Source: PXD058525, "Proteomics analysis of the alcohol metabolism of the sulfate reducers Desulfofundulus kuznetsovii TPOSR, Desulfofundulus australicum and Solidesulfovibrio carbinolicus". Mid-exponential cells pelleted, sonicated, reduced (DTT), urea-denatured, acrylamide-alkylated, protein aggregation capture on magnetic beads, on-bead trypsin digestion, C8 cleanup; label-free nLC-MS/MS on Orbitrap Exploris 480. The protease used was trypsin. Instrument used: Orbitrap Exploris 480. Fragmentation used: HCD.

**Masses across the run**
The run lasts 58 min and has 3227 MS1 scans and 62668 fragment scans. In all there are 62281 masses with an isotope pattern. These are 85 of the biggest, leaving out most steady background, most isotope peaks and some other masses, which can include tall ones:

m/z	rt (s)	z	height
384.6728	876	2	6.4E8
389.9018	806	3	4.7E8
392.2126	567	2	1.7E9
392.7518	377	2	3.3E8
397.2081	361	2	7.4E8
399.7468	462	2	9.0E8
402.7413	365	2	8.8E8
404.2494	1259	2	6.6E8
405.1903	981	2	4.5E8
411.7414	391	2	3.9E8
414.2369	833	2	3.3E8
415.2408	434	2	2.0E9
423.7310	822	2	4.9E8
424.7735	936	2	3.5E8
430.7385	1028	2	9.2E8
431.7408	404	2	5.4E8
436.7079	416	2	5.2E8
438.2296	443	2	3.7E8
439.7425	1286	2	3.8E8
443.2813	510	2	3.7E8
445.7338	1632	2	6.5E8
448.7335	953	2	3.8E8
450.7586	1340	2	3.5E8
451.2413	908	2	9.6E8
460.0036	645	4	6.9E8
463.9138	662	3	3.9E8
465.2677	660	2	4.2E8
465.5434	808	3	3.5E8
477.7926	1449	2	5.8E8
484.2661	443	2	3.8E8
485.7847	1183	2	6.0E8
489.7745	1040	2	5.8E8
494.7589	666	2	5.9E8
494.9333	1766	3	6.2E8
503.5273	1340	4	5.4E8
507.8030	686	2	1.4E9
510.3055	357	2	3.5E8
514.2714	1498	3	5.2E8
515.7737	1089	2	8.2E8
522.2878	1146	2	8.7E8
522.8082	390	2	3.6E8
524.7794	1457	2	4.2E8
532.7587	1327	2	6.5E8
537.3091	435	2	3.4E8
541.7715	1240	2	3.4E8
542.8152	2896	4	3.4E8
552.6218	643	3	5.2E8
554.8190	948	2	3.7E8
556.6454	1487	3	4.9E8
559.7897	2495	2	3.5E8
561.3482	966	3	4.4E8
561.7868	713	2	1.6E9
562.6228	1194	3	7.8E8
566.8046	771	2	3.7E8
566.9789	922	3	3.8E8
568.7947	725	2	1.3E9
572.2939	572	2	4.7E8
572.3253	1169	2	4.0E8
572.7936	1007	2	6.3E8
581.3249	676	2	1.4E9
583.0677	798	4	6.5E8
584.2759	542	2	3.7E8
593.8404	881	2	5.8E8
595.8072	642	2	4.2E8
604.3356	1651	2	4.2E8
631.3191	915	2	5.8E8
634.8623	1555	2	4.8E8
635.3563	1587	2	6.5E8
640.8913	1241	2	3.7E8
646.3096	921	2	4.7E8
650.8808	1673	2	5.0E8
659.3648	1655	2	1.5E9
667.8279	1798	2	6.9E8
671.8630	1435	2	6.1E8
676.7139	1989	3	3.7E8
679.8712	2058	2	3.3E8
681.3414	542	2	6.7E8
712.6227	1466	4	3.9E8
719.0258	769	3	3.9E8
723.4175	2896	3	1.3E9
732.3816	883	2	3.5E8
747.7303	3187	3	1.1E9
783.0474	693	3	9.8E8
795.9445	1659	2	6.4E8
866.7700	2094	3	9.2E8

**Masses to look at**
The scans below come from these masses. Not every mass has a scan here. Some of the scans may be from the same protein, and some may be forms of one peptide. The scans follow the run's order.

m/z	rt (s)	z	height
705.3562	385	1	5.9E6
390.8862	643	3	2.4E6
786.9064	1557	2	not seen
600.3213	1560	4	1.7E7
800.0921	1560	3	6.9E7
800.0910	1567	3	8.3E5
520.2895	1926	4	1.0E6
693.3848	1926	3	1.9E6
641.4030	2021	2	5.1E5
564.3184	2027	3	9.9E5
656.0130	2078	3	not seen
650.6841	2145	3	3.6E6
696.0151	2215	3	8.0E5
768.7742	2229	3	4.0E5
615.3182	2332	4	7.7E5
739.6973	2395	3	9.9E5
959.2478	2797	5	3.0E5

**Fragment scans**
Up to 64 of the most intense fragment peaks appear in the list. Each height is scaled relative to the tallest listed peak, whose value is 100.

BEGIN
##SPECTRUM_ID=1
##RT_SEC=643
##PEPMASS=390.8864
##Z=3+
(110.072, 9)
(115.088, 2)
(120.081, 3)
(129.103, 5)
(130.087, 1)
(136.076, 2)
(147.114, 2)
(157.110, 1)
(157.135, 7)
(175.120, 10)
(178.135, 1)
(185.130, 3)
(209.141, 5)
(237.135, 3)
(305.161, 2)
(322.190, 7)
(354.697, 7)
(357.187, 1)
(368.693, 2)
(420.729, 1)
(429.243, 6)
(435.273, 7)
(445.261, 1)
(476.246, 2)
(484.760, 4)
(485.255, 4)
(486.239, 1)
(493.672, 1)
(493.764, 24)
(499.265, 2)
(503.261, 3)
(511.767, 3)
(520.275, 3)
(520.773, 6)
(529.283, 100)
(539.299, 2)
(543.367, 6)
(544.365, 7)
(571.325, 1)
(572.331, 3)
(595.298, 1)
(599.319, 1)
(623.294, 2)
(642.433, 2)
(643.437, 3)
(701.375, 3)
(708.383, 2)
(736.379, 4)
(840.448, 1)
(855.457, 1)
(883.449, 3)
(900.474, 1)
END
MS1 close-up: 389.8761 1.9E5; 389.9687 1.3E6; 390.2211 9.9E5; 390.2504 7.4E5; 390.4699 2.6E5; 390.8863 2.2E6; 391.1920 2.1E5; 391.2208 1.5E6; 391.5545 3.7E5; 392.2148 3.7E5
What it could be:
1) LAEREHIFR [99%]
Source protein: histidine kinase (C3Y92_16535, A0A4V0YR68, Solidesulfovibrio carbinolicus)
Explained peaks:
m/z 175.120: y1
m/z 322.190: y2
m/z 435.273: y3
m/z 572.331: y4
m/z 701.375: y5
m/z 429.243: y6^2+
m/z 493.764: y7^2+
m/z 529.283: y8^2+
m/z 185.130: b2
m/z 599.319: b5
m/z 736.379: b6
m/z 368.693: b6^2+
m/z 157.110: y1-H2O
m/z 305.161: y2-NH3
m/z 840.448: y6-NH3
m/z 420.729: y6-NH3^2+
m/z 484.760: y7-H2O^2+
m/z 485.255: y7-NH3^2+
m/z 520.275: y8-H2O^2+
m/z 520.773: y8-NH3^2+
m/z 157.135: a2
m/z 571.325: a5
m/z 708.383: a6
m/z 357.187: int AER
m/z 110.072: immonium H
m/z 120.081: immonium F

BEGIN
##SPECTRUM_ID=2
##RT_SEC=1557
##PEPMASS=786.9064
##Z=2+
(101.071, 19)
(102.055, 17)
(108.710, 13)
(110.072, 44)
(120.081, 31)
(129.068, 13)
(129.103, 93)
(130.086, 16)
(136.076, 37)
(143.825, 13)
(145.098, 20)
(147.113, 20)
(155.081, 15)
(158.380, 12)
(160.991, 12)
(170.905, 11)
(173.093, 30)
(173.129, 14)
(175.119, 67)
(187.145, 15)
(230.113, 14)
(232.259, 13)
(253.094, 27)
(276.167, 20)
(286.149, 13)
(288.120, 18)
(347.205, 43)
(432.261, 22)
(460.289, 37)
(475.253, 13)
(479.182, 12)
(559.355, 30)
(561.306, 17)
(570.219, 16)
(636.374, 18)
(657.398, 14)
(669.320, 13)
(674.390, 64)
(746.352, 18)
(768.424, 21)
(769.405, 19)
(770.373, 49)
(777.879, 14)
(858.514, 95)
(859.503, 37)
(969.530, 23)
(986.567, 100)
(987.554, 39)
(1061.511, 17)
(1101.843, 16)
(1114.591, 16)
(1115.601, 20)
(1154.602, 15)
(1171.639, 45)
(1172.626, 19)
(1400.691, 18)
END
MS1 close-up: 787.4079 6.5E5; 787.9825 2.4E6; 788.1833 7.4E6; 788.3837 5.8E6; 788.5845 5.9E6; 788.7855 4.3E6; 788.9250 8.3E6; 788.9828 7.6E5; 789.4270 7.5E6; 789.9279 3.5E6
What it could be:
1) TADNGQQALDVLATR [99%]
Source protein: histidine kinase (C3Y92_16535, A0A4V0YR68, Solidesulfovibrio carbinolicus)
Explained peaks:
m/z 175.119: y1
m/z 276.167: y2
m/z 347.205: y3
m/z 460.289: y4
m/z 559.355: y5
m/z 674.390: y6
m/z 858.514: y8
m/z 986.567: y9
m/z 1171.639: y11
m/z 173.093: b2
m/z 288.120: b3
m/z 969.530: y9-NH3
m/z 155.081: b2-H2O
m/z 570.219: b6-NH3
m/z 145.098: a2
m/z 101.071: immonium Q

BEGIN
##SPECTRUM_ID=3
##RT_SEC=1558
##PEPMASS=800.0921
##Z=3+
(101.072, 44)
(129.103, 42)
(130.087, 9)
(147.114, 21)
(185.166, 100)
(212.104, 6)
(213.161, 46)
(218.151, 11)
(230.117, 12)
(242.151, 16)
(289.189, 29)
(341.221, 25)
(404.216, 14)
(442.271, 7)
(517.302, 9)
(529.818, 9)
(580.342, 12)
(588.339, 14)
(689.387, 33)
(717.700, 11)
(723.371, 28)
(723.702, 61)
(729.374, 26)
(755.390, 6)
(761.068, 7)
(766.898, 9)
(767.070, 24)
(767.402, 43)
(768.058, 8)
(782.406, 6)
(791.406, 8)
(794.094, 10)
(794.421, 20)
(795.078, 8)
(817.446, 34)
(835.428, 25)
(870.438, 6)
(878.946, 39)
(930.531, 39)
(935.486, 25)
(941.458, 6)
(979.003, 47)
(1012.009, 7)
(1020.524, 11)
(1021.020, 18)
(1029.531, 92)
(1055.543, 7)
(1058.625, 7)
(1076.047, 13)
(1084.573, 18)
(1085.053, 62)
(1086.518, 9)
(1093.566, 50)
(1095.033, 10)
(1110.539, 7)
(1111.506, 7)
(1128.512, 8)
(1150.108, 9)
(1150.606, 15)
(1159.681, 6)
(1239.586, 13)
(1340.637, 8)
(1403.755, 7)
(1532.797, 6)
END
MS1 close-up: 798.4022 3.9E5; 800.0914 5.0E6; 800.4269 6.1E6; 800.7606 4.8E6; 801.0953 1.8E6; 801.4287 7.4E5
What it could be:
1) VLQTSLSHEDETKLQTALDAAK [99%]
Source protein: DUF1269 domain-containing protein (C3Y92_15090, A0A4P6HMQ2, Solidesulfovibrio carbinolicus)
Explained peaks:
m/z 147.114: y1
m/z 218.151: y2
m/z 289.189: y3
m/z 404.216: y4
m/z 517.302: y5
m/z 588.339: y6
m/z 689.387: y7
m/z 817.446: y8
m/z 930.531: y9
m/z 1058.625: y10
m/z 529.818: y10^2+
m/z 1159.681: y11
m/z 580.342: y11^2+
m/z 1403.755: y13
m/z 1532.797: y14
m/z 766.898: y14^2+
m/z 835.428: y15^2+
m/z 878.946: y16^2+
m/z 935.486: y17^2+
m/z 979.003: y18^2+
m/z 1029.531: y19^2+
m/z 1093.566: y20^2+
m/z 729.374: y20^3+
m/z 1150.108: y21^2+
m/z 767.070: y21^3+
m/z 213.161: b2
m/z 341.221: b3
m/z 442.271: b4
m/z 1239.586: b11
m/z 1340.637: b12
m/z 1055.543: b19^2+
m/z 129.103: y1-H2O
m/z 130.087: y1-NH3
m/z 870.438: y16-NH3^2+
m/z 1020.524: y19-H2O^2+
m/z 1021.020: y19-NH3^2+
m/z 1085.053: y20-NH3^2+
m/z 782.406: b14-H2O^2+
m/z 185.166: a2
m/z 794.094: prec-H2O^3+
m/z 794.421: prec-NH3^3+
m/z 212.104: int QT-H2O
m/z 230.117: int QT
m/z 242.151: int LQ
m/z 101.072: immonium Q
m/z 767.402: y21^3+ iso1
m/z 1150.606: y21^2+ iso1

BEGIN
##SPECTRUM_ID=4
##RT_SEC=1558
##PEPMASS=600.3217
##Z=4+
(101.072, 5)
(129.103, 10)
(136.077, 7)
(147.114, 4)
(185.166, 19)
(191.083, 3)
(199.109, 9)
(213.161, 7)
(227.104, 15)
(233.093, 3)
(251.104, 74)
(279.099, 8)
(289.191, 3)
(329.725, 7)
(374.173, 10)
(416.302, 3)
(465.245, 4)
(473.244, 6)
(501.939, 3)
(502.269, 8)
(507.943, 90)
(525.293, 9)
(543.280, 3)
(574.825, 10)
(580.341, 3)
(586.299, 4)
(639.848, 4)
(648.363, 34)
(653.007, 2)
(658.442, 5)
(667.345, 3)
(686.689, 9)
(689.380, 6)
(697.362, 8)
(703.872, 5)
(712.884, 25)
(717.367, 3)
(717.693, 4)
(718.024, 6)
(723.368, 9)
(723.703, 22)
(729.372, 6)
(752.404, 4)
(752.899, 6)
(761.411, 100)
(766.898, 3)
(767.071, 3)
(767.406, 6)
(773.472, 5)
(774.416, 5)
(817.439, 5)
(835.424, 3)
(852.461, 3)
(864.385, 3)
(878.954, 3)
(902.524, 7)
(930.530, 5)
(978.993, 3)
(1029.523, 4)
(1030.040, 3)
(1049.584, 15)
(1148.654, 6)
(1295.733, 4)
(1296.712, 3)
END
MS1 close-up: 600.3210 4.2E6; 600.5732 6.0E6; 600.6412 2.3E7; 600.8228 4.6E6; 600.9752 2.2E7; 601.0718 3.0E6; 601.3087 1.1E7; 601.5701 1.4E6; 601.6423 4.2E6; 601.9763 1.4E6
Same neutral mass as scan 3, at another charge and at about the same time. The peaks in common include scan 3's y11^2+, y14^2+, y15^2+, y16^2+, y18^2+, y19^2+, y20^3+ and y21^3+.
What it could be:
1) VLQTSLSHEDETKLQTALDAAK [90%]
Source protein: DUF1269 domain-containing protein (C3Y92_15090, A0A4P6HMQ2, Solidesulfovibrio carbinolicus)
Explained peaks:
m/z 147.114: y1
m/z 289.191: y3
m/z 689.380: y7
m/z 817.439: y8
m/z 930.530: y9
m/z 580.341: y11^2+
m/z 766.898: y14^2+
m/z 835.424: y15^2+
m/z 878.954: y16^2+
m/z 586.299: y16^3+
m/z 978.993: y18^2+
m/z 653.007: y18^3+
m/z 1029.523: y19^2+
m/z 686.689: y19^3+
m/z 729.372: y20^3+
m/z 767.071: y21^3+
m/z 213.161: b2
m/z 129.103: y1-H2O
m/z 185.166: a2
m/z 101.072: immonium Q
m/z 767.406: y21^3+ iso1
Probably co-isolated: DYPEFVFEDNKIRK/3 at m/z 600.64, with b2 279.099, y3 416.302, y5 658.442, y6 773.472, y8 1049.584, y9 1148.654

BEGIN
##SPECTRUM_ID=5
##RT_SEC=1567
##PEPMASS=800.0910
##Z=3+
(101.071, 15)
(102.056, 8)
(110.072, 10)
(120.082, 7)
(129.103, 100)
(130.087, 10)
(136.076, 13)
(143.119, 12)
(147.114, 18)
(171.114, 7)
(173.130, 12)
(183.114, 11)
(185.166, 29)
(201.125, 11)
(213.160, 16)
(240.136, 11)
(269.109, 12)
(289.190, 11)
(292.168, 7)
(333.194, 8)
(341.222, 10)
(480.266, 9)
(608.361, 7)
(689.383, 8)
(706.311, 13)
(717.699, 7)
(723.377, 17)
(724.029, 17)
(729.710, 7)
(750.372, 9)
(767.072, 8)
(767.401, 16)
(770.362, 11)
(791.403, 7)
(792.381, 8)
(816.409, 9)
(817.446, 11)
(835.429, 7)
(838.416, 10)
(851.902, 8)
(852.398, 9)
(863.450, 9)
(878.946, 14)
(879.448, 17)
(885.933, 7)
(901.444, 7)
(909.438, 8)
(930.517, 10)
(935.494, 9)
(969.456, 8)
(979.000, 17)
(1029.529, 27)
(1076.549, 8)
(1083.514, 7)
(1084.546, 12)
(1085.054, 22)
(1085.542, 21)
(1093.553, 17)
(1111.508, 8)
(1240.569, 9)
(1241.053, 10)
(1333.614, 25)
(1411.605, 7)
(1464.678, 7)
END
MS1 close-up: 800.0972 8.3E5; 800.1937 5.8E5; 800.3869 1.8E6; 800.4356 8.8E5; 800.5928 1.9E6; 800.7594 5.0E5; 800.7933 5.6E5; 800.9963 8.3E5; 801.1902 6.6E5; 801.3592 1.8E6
The same precursor as scan 3 and at about the same time. Shared peaks include scan 3's y9, y15^2+, y16^2+, y17^2+, y18^2+, y19^2+, y20^2+ and y21^3+.
What it could be:
1) VLQTSLSHEDETKLQTALDAAK [99%]
Source protein: DUF1269 domain-containing protein (C3Y92_15090, A0A4P6HMQ2, Solidesulfovibrio carbinolicus)
Explained peaks:
m/z 147.114: y1
m/z 289.190: y3
m/z 689.383: y7
m/z 817.446: y8
m/z 930.517: y9
m/z 835.429: y15^2+
m/z 878.946: y16^2+
m/z 935.494: y17^2+
m/z 979.000: y18^2+
m/z 1029.529: y19^2+
m/z 1093.553: y20^2+
m/z 767.072: y21^3+
m/z 213.160: b2
m/z 341.222: b3
m/z 791.403: b14^2+
m/z 129.103: y1-H2O
m/z 130.087: y1-NH3
m/z 201.125: y2-NH3
m/z 1084.546: y20-H2O^2+
m/z 1085.054: y20-NH3^2+
m/z 185.166: a2
m/z 101.071: immonium Q
m/z 102.056: immonium E
m/z 110.072: immonium H
m/z 767.401: y21^3+ iso1
m/z 879.448: y16^2+ iso1

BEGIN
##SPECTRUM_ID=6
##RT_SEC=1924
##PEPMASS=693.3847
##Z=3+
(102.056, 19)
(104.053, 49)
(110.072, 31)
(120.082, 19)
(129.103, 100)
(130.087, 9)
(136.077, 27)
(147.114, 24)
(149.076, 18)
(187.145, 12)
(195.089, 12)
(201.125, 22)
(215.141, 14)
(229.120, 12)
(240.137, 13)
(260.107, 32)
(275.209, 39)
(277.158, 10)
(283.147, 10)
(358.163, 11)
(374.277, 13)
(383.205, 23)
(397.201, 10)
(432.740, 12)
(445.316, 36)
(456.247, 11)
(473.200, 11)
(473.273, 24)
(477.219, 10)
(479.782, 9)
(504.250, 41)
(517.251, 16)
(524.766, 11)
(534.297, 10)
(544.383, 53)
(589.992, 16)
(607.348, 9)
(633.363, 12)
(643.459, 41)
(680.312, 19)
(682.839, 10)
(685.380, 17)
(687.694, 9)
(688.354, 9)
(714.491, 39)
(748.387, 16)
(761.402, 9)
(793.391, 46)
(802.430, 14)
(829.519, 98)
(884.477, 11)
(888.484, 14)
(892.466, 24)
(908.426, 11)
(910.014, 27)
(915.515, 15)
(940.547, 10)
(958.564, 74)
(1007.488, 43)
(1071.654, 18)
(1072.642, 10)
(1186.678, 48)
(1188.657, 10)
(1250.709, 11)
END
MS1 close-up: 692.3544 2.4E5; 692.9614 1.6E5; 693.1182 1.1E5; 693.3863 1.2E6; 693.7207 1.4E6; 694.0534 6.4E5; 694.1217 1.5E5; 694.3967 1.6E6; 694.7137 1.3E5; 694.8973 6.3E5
What it could be:
1) MQKEYLVDLEDAVVAVKK [99%]
Source protein: DUF1269 domain-containing protein (C3Y92_15090, A0A4P6HMQ2, Solidesulfovibrio carbinolicus)
Explained peaks:
m/z 147.114: y1
m/z 275.209: y2
m/z 374.277: y3
m/z 445.316: y4
m/z 544.383: y5
m/z 643.459: y6
m/z 714.491: y7
m/z 829.519: y8
m/z 958.564: y9
m/z 479.782: y9^2+
m/z 1071.654: y10
m/z 1186.678: y11
m/z 910.014: y16^2+
m/z 260.107: b2
m/z 517.251: b4
m/z 680.312: b5
m/z 793.391: b6
m/z 397.201: b6^2+
m/z 892.466: b7
m/z 1007.488: b8
m/z 504.250: b8^2+
m/z 129.103: y1-H2O
m/z 130.087: y1-NH3
m/z 940.547: y9-H2O
m/z 201.125: int DL-CO
m/z 229.120: int DL
m/z 277.158: int YL
m/z 358.163: int DLE
m/z 534.297: int KEYL
m/z 102.056: immonium E
m/z 104.053: immonium M
m/z 136.077: immonium Y

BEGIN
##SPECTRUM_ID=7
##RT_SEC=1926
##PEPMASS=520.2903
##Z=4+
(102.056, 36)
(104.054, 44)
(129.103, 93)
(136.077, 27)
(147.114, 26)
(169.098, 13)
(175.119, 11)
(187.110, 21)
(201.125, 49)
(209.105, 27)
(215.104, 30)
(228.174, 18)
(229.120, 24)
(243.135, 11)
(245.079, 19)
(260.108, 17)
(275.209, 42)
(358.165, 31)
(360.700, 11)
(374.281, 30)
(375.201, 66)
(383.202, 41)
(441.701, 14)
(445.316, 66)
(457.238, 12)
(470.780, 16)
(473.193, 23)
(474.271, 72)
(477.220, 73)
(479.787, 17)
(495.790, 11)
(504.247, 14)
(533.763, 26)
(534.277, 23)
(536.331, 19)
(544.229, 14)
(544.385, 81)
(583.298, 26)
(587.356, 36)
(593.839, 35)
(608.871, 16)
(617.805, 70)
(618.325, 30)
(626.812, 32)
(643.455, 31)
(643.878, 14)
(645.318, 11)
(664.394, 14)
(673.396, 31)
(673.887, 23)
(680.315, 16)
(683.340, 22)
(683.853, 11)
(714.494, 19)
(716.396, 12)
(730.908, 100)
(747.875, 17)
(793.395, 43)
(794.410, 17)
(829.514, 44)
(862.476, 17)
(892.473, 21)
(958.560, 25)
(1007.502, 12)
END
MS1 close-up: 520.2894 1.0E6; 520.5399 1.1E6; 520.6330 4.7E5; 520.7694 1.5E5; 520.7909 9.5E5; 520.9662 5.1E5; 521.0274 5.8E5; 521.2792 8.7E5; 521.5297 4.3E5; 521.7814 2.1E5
The same neutral mass as scan 6, in a different charge state and at about the same time. Recurring here: scan 6's y3, y4, y5, y6, y7, y8, y9 and y9^2+.
What it could be:
1) MQKEYLVDLEDAVVAVKK [99%]
Source protein: DUF1269 domain-containing protein (C3Y92_15090, A0A4P6HMQ2, Solidesulfovibrio carbinolicus)
Explained peaks:
m/z 147.114: y1
m/z 275.209: y2
m/z 374.281: y3
m/z 445.316: y4
m/z 544.385: y5
m/z 643.455: y6
m/z 714.494: y7
m/z 829.514: y8
m/z 958.560: y9
m/z 479.787: y9^2+
m/z 536.331: y10^2+
m/z 593.839: y11^2+
m/z 260.108: b2
m/z 680.315: b5
m/z 793.395: b6
m/z 892.473: b7
m/z 1007.502: b8
m/z 504.247: b8^2+
m/z 129.103: y1-H2O
m/z 470.780: y9-H2O^2+
m/z 358.165: int DLE
m/z 473.193: int DLED
m/z 102.056: immonium E
m/z 104.054: immonium M
m/z 136.077: immonium Y
Probably co-isolated: AHFYPEHALVSLELVAER/4 at m/z 521.03, with y1 175.119, b2 209.105, y3 375.201, y4 474.271, y5 587.356, y6 716.396

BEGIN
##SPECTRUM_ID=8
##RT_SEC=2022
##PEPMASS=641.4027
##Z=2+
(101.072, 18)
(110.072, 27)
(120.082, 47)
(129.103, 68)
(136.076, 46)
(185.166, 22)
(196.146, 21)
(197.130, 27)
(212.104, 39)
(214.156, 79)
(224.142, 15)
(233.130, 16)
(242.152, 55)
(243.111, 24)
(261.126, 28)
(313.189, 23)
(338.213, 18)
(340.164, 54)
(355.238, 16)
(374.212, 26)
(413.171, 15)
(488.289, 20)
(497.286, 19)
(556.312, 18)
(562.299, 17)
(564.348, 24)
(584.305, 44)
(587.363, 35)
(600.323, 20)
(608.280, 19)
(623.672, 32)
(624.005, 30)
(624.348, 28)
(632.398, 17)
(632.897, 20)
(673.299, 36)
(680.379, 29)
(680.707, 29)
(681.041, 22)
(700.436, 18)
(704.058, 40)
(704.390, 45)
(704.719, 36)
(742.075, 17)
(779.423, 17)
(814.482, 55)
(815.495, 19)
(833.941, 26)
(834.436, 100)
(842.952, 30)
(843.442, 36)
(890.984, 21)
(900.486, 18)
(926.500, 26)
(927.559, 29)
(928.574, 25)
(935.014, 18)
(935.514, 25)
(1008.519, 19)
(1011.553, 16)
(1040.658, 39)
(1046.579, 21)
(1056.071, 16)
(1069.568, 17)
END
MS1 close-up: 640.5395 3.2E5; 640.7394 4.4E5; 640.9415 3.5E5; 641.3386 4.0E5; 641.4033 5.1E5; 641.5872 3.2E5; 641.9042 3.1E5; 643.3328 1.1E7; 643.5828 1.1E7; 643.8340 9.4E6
What it could be:
1) QILLNLVGNAVK [99%]
Source protein: histidine kinase (C3Y92_16535, A0A4V0YR68, Solidesulfovibrio carbinolicus)
Explained peaks:
m/z 488.289: y5
m/z 587.363: y6
m/z 700.436: y7
m/z 814.482: y8
m/z 927.559: y9
m/z 1040.658: y10
m/z 242.152: b2
m/z 355.238: b3
m/z 129.103: y1-H2O
m/z 224.142: b2-H2O
m/z 338.213: b3-NH3
m/z 564.348: b5-H2O
m/z 101.072: a1
m/z 214.156: a2
m/z 632.398: prec-H2O^2+
m/z 632.897: prec-NH3^2+
m/z 243.111: int GNA

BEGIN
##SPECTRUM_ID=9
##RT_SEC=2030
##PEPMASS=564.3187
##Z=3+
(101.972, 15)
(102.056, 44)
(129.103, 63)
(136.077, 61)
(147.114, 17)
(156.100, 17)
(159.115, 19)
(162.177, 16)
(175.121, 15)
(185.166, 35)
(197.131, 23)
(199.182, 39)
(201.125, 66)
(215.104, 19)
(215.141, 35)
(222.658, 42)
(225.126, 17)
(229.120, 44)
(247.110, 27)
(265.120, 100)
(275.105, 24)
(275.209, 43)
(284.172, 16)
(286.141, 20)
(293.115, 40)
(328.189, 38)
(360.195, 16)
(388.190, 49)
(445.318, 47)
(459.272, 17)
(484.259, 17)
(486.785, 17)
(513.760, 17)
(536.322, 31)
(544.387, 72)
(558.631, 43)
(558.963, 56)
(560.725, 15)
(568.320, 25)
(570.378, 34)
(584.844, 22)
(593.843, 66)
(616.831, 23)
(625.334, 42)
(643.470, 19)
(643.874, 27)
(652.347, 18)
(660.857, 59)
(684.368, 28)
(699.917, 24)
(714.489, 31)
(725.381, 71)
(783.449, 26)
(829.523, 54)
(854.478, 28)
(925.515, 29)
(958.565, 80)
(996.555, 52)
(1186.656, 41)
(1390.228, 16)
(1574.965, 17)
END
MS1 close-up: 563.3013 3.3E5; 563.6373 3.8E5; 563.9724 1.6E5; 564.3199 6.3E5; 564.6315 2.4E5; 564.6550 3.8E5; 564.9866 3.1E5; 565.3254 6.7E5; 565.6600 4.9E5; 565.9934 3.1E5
Relative to scan 7, this peptide measures about 387.20 Da lighter. Shared peaks include that scan's y2, y4, y5, y7, y8, y9, y10^2+ and y11^2+. Shifted by that mass: that scan's b5 to 293.115 (b2 here).
What it could be:
1) EYLVDLEDAVVAVKK [99%]
Source protein: DUF1269 domain-containing protein (C3Y92_15090, A0A4P6HMQ2, Solidesulfovibrio carbinolicus)
Explained peaks:
m/z 147.114: y1
m/z 275.209: y2
m/z 445.318: y4
m/z 544.387: y5
m/z 714.489: y7
m/z 829.523: y8
m/z 958.565: y9
m/z 536.322: y10^2+
m/z 1186.656: y11
m/z 593.843: y11^2+
m/z 699.917: y13^2+
m/z 293.115: b2
m/z 129.103: y1-H2O
m/z 584.844: y11-H2O^2+
m/z 275.105: b2-H2O
m/z 388.190: b3-H2O
m/z 102.056: a1
m/z 265.120: a2
m/z 201.125: int DL-CO
m/z 215.104: int VD
m/z 229.120: int DL
m/z 286.141: int DAV
m/z 328.189: int LVD
m/z 136.077: immonium Y

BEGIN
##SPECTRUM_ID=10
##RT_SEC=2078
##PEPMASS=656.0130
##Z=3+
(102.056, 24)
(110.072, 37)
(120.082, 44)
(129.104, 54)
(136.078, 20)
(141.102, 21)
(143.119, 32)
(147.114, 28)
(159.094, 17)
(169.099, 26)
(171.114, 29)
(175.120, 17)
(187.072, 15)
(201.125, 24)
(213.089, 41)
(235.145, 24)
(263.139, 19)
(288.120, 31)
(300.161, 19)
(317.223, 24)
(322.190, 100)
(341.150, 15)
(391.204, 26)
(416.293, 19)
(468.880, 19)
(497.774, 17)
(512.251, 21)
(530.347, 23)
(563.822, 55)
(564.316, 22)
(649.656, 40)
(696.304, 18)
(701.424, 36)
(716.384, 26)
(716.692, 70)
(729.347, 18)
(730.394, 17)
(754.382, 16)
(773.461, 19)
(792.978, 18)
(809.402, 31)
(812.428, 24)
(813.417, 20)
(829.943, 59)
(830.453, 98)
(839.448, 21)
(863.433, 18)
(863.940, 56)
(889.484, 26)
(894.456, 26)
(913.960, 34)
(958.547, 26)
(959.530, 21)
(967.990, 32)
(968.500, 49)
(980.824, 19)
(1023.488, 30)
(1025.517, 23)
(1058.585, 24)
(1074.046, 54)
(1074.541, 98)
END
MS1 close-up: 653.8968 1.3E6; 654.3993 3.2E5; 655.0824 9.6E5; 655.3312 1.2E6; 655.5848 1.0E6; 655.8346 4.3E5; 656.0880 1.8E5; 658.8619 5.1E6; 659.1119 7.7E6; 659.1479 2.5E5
What it could be:
1) M[+15.9949]QKEYLVDLEDAVVAVK [99%]
Source protein: DUF1269 domain-containing protein (C3Y92_15090, A0A4P6HMQ2, Solidesulfovibrio carbinolicus)
Explained peaks:
m/z 147.114: y1
m/z 317.223: y3
m/z 416.293: y4
m/z 701.424: y7
m/z 830.453: y8
m/z 1058.585: y10
m/z 564.316: y15^3+
m/z 696.304: b5
m/z 809.402: b6
m/z 1023.488: b8
m/z 512.251: b8^2+
m/z 129.104: y1-H2O
m/z 102.056: immonium E
m/z 136.078: immonium Y

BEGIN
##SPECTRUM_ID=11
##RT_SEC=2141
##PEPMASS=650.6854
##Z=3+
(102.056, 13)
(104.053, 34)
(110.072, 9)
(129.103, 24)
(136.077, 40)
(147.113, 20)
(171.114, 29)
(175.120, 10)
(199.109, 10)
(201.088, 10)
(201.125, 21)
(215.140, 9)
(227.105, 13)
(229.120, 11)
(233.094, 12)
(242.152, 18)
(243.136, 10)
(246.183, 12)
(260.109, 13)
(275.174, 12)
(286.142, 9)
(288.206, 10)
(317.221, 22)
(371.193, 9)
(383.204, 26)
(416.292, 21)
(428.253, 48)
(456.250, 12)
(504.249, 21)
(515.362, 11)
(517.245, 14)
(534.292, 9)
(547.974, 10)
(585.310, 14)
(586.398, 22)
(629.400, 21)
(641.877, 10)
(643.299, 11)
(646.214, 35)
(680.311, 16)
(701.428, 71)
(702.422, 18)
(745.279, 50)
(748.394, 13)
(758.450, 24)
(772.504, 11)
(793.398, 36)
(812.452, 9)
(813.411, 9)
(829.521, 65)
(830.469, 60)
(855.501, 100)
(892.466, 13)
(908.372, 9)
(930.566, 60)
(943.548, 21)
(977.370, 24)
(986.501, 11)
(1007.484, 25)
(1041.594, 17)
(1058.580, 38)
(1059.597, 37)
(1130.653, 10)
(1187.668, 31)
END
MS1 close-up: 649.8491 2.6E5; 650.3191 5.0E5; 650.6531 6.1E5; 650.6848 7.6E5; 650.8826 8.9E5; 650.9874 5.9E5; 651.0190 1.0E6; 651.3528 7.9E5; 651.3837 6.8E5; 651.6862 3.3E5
Against scan 10, the neutral mass is about 15.98 Da lighter. The peaks in common include that scan's y1, y3, y4, y7, y8 and y10. Moved by the same mass, divided by the ion's charge: scan 10's b5 to 680.311, b8 to 1007.484, b8^2+ to 504.249.
What it could be:
1) MQKEYLVDLEDAVVAVK [99%]
Source protein: DUF1269 domain-containing protein (C3Y92_15090, A0A4P6HMQ2, Solidesulfovibrio carbinolicus)
Explained peaks:
m/z 147.113: y1
m/z 246.183: y2
m/z 317.221: y3
m/z 416.292: y4
m/z 515.362: y5
m/z 586.398: y6
m/z 701.428: y7
m/z 830.469: y8
m/z 943.548: y9
m/z 1058.580: y10
m/z 260.109: b2
m/z 517.245: b4
m/z 680.311: b5
m/z 793.398: b6
m/z 892.466: b7
m/z 1007.484: b8
m/z 504.249: b8^2+
m/z 129.103: y1-H2O
m/z 812.452: y8-H2O
m/z 286.142: int DAV
m/z 534.292: int KEYL
m/z 102.056: immonium E
m/z 104.053: immonium M
m/z 136.077: immonium Y
Probably co-isolated: IGAETGASILLGAK/2 at m/z 650.88, with b2 171.114, b3 242.152, y3 275.174, b4 371.193, y8 772.504, y9 829.521, y10 930.566, y12 1130.653, y13 1187.668

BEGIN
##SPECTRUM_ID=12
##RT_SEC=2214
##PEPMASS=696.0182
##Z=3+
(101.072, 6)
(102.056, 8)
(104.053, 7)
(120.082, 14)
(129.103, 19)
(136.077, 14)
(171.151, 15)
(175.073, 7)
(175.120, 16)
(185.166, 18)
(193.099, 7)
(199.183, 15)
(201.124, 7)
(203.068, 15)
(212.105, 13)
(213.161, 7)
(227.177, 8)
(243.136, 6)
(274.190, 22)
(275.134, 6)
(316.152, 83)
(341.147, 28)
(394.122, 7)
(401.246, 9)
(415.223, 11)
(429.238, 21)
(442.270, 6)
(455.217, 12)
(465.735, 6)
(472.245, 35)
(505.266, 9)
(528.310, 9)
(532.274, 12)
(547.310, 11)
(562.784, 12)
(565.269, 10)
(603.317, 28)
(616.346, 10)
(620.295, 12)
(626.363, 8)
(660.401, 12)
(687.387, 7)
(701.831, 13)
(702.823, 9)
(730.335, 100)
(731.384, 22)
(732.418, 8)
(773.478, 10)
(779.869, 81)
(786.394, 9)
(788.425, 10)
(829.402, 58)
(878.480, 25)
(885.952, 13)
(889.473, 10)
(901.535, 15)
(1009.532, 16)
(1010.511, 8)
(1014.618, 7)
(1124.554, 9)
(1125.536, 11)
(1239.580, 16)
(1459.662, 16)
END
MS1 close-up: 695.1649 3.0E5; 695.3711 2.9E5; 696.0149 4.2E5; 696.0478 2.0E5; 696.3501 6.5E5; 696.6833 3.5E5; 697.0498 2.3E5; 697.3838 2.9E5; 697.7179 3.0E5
What it could be:
1) SDLIVVGYDDMFKAEEVR [99%]
Source protein: DUF1269 domain-containing protein (C3Y92_15090, A0A4P6HMQ2, Solidesulfovibrio carbinolicus)
Explained peaks:
m/z 175.120: y1
m/z 274.190: y2
m/z 532.274: y4
m/z 603.317: y5
m/z 878.480: y7
m/z 1009.532: y8
m/z 505.266: y8^2+
m/z 1124.554: y9
m/z 562.784: y9^2+
m/z 1239.580: y10
m/z 620.295: y10^2+
m/z 701.831: y11^2+
m/z 1459.662: y12
m/z 730.335: y12^2+
m/z 779.869: y13^2+
m/z 829.402: y14^2+
m/z 885.952: y15^2+
m/z 203.068: b2
m/z 316.152: b3
m/z 429.238: b4
m/z 528.310: b5
m/z 175.073: a2
m/z 401.246: a4
m/z 185.166: int IV-CO
m/z 199.183: int LI-CO
m/z 213.161: int IV
m/z 227.177: int LI
m/z 102.056: immonium E
m/z 104.053: immonium M
m/z 120.082: immonium F
m/z 136.077: immonium Y

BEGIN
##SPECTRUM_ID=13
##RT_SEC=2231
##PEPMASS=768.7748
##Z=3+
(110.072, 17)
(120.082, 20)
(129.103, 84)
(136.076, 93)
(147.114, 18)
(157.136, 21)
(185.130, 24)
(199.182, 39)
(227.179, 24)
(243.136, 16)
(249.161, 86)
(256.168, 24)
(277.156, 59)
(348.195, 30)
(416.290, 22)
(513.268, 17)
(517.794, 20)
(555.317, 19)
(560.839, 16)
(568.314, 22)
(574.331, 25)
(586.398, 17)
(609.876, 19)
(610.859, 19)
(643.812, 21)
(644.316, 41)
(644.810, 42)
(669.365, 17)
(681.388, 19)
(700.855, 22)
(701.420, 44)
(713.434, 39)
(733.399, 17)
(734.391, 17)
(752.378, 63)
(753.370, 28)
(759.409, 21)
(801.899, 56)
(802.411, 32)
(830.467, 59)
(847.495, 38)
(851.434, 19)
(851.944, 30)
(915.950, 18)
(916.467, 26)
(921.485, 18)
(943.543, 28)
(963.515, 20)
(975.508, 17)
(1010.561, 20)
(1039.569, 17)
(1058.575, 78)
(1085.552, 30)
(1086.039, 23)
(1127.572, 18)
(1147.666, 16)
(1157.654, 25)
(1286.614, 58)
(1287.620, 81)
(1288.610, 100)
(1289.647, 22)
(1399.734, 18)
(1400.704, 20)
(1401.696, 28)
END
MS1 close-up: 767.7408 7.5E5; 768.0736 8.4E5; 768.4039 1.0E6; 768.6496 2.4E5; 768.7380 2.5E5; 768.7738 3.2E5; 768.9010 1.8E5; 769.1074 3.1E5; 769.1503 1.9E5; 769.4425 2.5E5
Relative to scan 11, this peptide measures about 354.27 Da heavier. Recurring here: scan 11's y1, y4, y6, y7, y8, y9 and y10. Shifted by that mass, divided by the ion's charge: scan 11's b6 to 1147.666 (b9 here), b8^2+ to 681.388 (b11^2+ here).
What it could be:
1) LLKMQKEYLVDLEDAVVAVK [99%]
Source protein: DUF1269 domain-containing protein (C3Y92_15090, A0A4P6HMQ2, Solidesulfovibrio carbinolicus)
Explained peaks:
m/z 147.114: y1
m/z 416.290: y4
m/z 586.398: y6
m/z 701.420: y7
m/z 830.467: y8
m/z 943.543: y9
m/z 1058.575: y10
m/z 1157.654: y11
m/z 975.508: y17^2+
m/z 1039.569: y18^2+
m/z 227.179: b2
m/z 517.794: b8^2+
m/z 1147.666: b9
m/z 574.331: b9^2+
m/z 681.388: b11^2+
m/z 129.103: y1-H2O
m/z 851.434: b14-NH3^2+
m/z 199.182: a2
m/z 136.076: immonium Y

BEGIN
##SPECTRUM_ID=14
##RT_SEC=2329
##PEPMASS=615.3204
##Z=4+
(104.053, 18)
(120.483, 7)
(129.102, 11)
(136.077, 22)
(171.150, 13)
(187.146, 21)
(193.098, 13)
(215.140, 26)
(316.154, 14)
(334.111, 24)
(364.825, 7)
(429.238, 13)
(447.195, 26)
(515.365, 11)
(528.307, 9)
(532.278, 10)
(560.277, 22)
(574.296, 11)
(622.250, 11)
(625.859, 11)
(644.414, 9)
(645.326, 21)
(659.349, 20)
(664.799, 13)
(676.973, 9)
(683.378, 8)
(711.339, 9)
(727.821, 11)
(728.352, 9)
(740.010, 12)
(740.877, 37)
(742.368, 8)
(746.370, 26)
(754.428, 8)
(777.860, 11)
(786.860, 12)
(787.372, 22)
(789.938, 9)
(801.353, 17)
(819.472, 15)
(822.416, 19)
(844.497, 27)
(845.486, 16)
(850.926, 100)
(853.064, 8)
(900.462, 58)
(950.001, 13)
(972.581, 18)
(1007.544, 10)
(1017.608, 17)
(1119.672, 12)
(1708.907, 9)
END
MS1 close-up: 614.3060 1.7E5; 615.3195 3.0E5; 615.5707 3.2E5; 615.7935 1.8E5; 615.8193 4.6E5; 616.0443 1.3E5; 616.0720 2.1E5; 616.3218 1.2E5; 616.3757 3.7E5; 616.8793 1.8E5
What it could be:
1) MSDLIVVGYDDMFKAEEVRLK [99%]
Source protein: DUF1269 domain-containing protein (C3Y92_15090, A0A4P6HMQ2, Solidesulfovibrio carbinolicus)
Explained peaks:
m/z 515.365: y4
m/z 644.414: y5
m/z 844.497: y7
m/z 972.581: y8
m/z 1119.672: y9
m/z 625.859: y10^2+
m/z 683.378: y11^2+
m/z 740.877: y12^2+
m/z 822.416: y13^2+
m/z 850.926: y14^2+
m/z 900.462: y15^2+
m/z 950.001: y16^2+
m/z 334.111: b3
m/z 447.195: b4
m/z 560.277: b5
m/z 659.349: b6
m/z 129.102: y1-H2O
m/z 316.154: int SDL
m/z 429.238: int SDLI
m/z 104.053: immonium M
m/z 136.077: immonium Y

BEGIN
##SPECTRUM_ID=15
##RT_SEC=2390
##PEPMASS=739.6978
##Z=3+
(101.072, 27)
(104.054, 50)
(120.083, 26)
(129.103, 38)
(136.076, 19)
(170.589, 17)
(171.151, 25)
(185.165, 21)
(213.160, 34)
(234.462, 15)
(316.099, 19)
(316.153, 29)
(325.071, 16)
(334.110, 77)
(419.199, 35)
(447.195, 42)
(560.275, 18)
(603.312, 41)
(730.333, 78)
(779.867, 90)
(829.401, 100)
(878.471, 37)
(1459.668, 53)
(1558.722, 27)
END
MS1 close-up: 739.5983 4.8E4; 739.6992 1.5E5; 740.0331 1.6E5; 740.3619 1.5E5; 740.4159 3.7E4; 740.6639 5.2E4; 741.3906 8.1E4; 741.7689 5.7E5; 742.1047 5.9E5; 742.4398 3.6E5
Compared with scan 12, this peptide measures about 131.04 Da heavier. Shared peaks include scan 12's y5, y7, y12, y12^2+, y13^2+ and y14^2+. Moved by the same mass: that scan's b2 to 334.110 (b3 here), b3 to 447.195 (b4 here), b4 to 560.275 (b5 here).
What it could be:
1) MSDLIVVGYDDMFKAEEVR [90%]
Source protein: DUF1269 domain-containing protein (C3Y92_15090, A0A4P6HMQ2, Solidesulfovibrio carbinolicus)
Explained peaks:
m/z 603.312: y5
m/z 878.471: y7
m/z 1459.668: y12
m/z 730.333: y12^2+
m/z 1558.722: y13
m/z 779.867: y13^2+
m/z 829.401: y14^2+
m/z 334.110: b3
m/z 447.195: b4
m/z 560.275: b5
m/z 316.099: b3-H2O
m/z 419.199: a4
m/z 185.165: int IV-CO
m/z 213.160: int IV
m/z 316.153: int SDL
m/z 104.054: immonium M
m/z 120.083: immonium F
m/z 136.076: immonium Y

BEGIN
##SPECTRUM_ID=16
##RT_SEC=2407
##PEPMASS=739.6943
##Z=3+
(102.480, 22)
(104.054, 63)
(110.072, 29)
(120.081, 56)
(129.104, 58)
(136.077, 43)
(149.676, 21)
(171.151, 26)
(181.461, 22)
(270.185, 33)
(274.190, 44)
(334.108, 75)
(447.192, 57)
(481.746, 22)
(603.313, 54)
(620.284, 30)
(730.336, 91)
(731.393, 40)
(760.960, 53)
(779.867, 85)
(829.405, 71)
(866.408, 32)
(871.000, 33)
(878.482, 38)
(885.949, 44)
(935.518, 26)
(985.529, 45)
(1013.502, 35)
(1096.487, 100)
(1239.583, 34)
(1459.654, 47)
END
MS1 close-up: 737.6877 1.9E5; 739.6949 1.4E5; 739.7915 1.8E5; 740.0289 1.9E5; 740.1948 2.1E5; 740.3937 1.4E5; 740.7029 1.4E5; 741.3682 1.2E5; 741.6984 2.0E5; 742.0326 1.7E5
The same precursor as scan 15 and at about the same time. The peaks in common include scan 15's b3, b4, y5, y7, y12, y12^2+, y13^2+ and y14^2+.
What it could be:
1) MSDLIVVGYDDMFKAEEVR [99%]
Source protein: DUF1269 domain-containing protein (C3Y92_15090, A0A4P6HMQ2, Solidesulfovibrio carbinolicus)
Explained peaks:
m/z 274.190: y2
m/z 603.313: y5
m/z 731.393: y6
m/z 878.482: y7
m/z 1239.583: y10
m/z 620.284: y10^2+
m/z 1459.654: y12
m/z 730.336: y12^2+
m/z 779.867: y13^2+
m/z 829.405: y14^2+
m/z 885.949: y15^2+
m/z 334.108: b3
m/z 447.192: b4
m/z 104.054: immonium M
m/z 120.081: immonium F
m/z 136.077: immonium Y

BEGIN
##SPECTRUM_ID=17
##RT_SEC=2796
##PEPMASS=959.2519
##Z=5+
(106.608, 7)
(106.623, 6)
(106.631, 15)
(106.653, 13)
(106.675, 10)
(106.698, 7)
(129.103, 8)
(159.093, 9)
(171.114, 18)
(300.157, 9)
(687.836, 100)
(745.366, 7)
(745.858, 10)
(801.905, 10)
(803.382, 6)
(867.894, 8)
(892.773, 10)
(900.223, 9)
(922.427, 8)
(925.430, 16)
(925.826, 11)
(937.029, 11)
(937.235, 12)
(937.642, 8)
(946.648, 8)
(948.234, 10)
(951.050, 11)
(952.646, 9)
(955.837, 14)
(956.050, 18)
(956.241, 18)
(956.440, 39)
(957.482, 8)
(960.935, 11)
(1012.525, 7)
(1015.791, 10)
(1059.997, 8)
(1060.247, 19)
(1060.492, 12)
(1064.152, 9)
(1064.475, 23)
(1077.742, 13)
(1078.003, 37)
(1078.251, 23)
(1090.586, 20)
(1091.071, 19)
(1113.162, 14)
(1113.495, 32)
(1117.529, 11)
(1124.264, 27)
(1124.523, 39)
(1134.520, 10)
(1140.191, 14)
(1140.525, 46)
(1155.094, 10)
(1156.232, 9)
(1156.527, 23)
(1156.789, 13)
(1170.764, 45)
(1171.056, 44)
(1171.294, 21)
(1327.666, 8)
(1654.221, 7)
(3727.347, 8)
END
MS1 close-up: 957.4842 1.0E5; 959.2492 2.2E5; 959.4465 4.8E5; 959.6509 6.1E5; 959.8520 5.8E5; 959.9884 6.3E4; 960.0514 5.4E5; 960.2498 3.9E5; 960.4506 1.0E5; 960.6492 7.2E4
What it could be: unknown

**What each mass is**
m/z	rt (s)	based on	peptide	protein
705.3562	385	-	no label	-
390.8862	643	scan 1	LAEREHIFR	histidine kinase (A0A4V0YR68)
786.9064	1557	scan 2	TADNGQQALDVLATR	histidine kinase (A0A4V0YR68)
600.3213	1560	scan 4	VLQTSLSHEDETKLQTALDAAK	DUF1269 domain-containing protein (A0A4P6HMQ2)
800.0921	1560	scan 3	VLQTSLSHEDETKLQTALDAAK	DUF1269 domain-containing protein (A0A4P6HMQ2)
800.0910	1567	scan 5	VLQTSLSHEDETKLQTALDAAK	DUF1269 domain-containing protein (A0A4P6HMQ2)
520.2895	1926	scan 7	MQKEYLVDLEDAVVAVKK	DUF1269 domain-containing protein (A0A4P6HMQ2)
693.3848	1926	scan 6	MQKEYLVDLEDAVVAVKK	DUF1269 domain-containing protein (A0A4P6HMQ2)
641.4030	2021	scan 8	QILLNLVGNAVK	histidine kinase (A0A4V0YR68)
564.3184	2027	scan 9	EYLVDLEDAVVAVKK	DUF1269 domain-containing protein (A0A4P6HMQ2)
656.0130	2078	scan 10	M[+15.9949]QKEYLVDLEDAVVAVK	DUF1269 domain-containing protein (A0A4P6HMQ2)
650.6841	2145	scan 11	MQKEYLVDLEDAVVAVK	DUF1269 domain-containing protein (A0A4P6HMQ2)
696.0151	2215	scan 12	SDLIVVGYDDMFKAEEVR	DUF1269 domain-containing protein (A0A4P6HMQ2)
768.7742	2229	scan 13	LLKMQKEYLVDLEDAVVAVK	DUF1269 domain-containing protein (A0A4P6HMQ2)
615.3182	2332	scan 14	MSDLIVVGYDDMFKAEEVRLK	DUF1269 domain-containing protein (A0A4P6HMQ2)
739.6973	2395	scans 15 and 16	MSDLIVVGYDDMFKAEEVR	DUF1269 domain-containing protein (A0A4P6HMQ2)
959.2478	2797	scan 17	no label	-

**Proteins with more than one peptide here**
- Scans 1, 2 and 8: 3 peptides of histidine kinase (C3Y92_16535, A0A4V0YR68, Solidesulfovibrio carbinolicus). These scans cover residues 371-379, 633-644 and 795-809 of its 901 residues.
- Scans 3, 4, 5, 6, 7, 9, 10, 11, 12, 13, 14, 15 and 16: 8 peptides of DUF1269 domain-containing protein (C3Y92_15090, A0A4P6HMQ2, Solidesulfovibrio carbinolicus). These scans cover residues 1-42 and 141-162 of its 165 residues.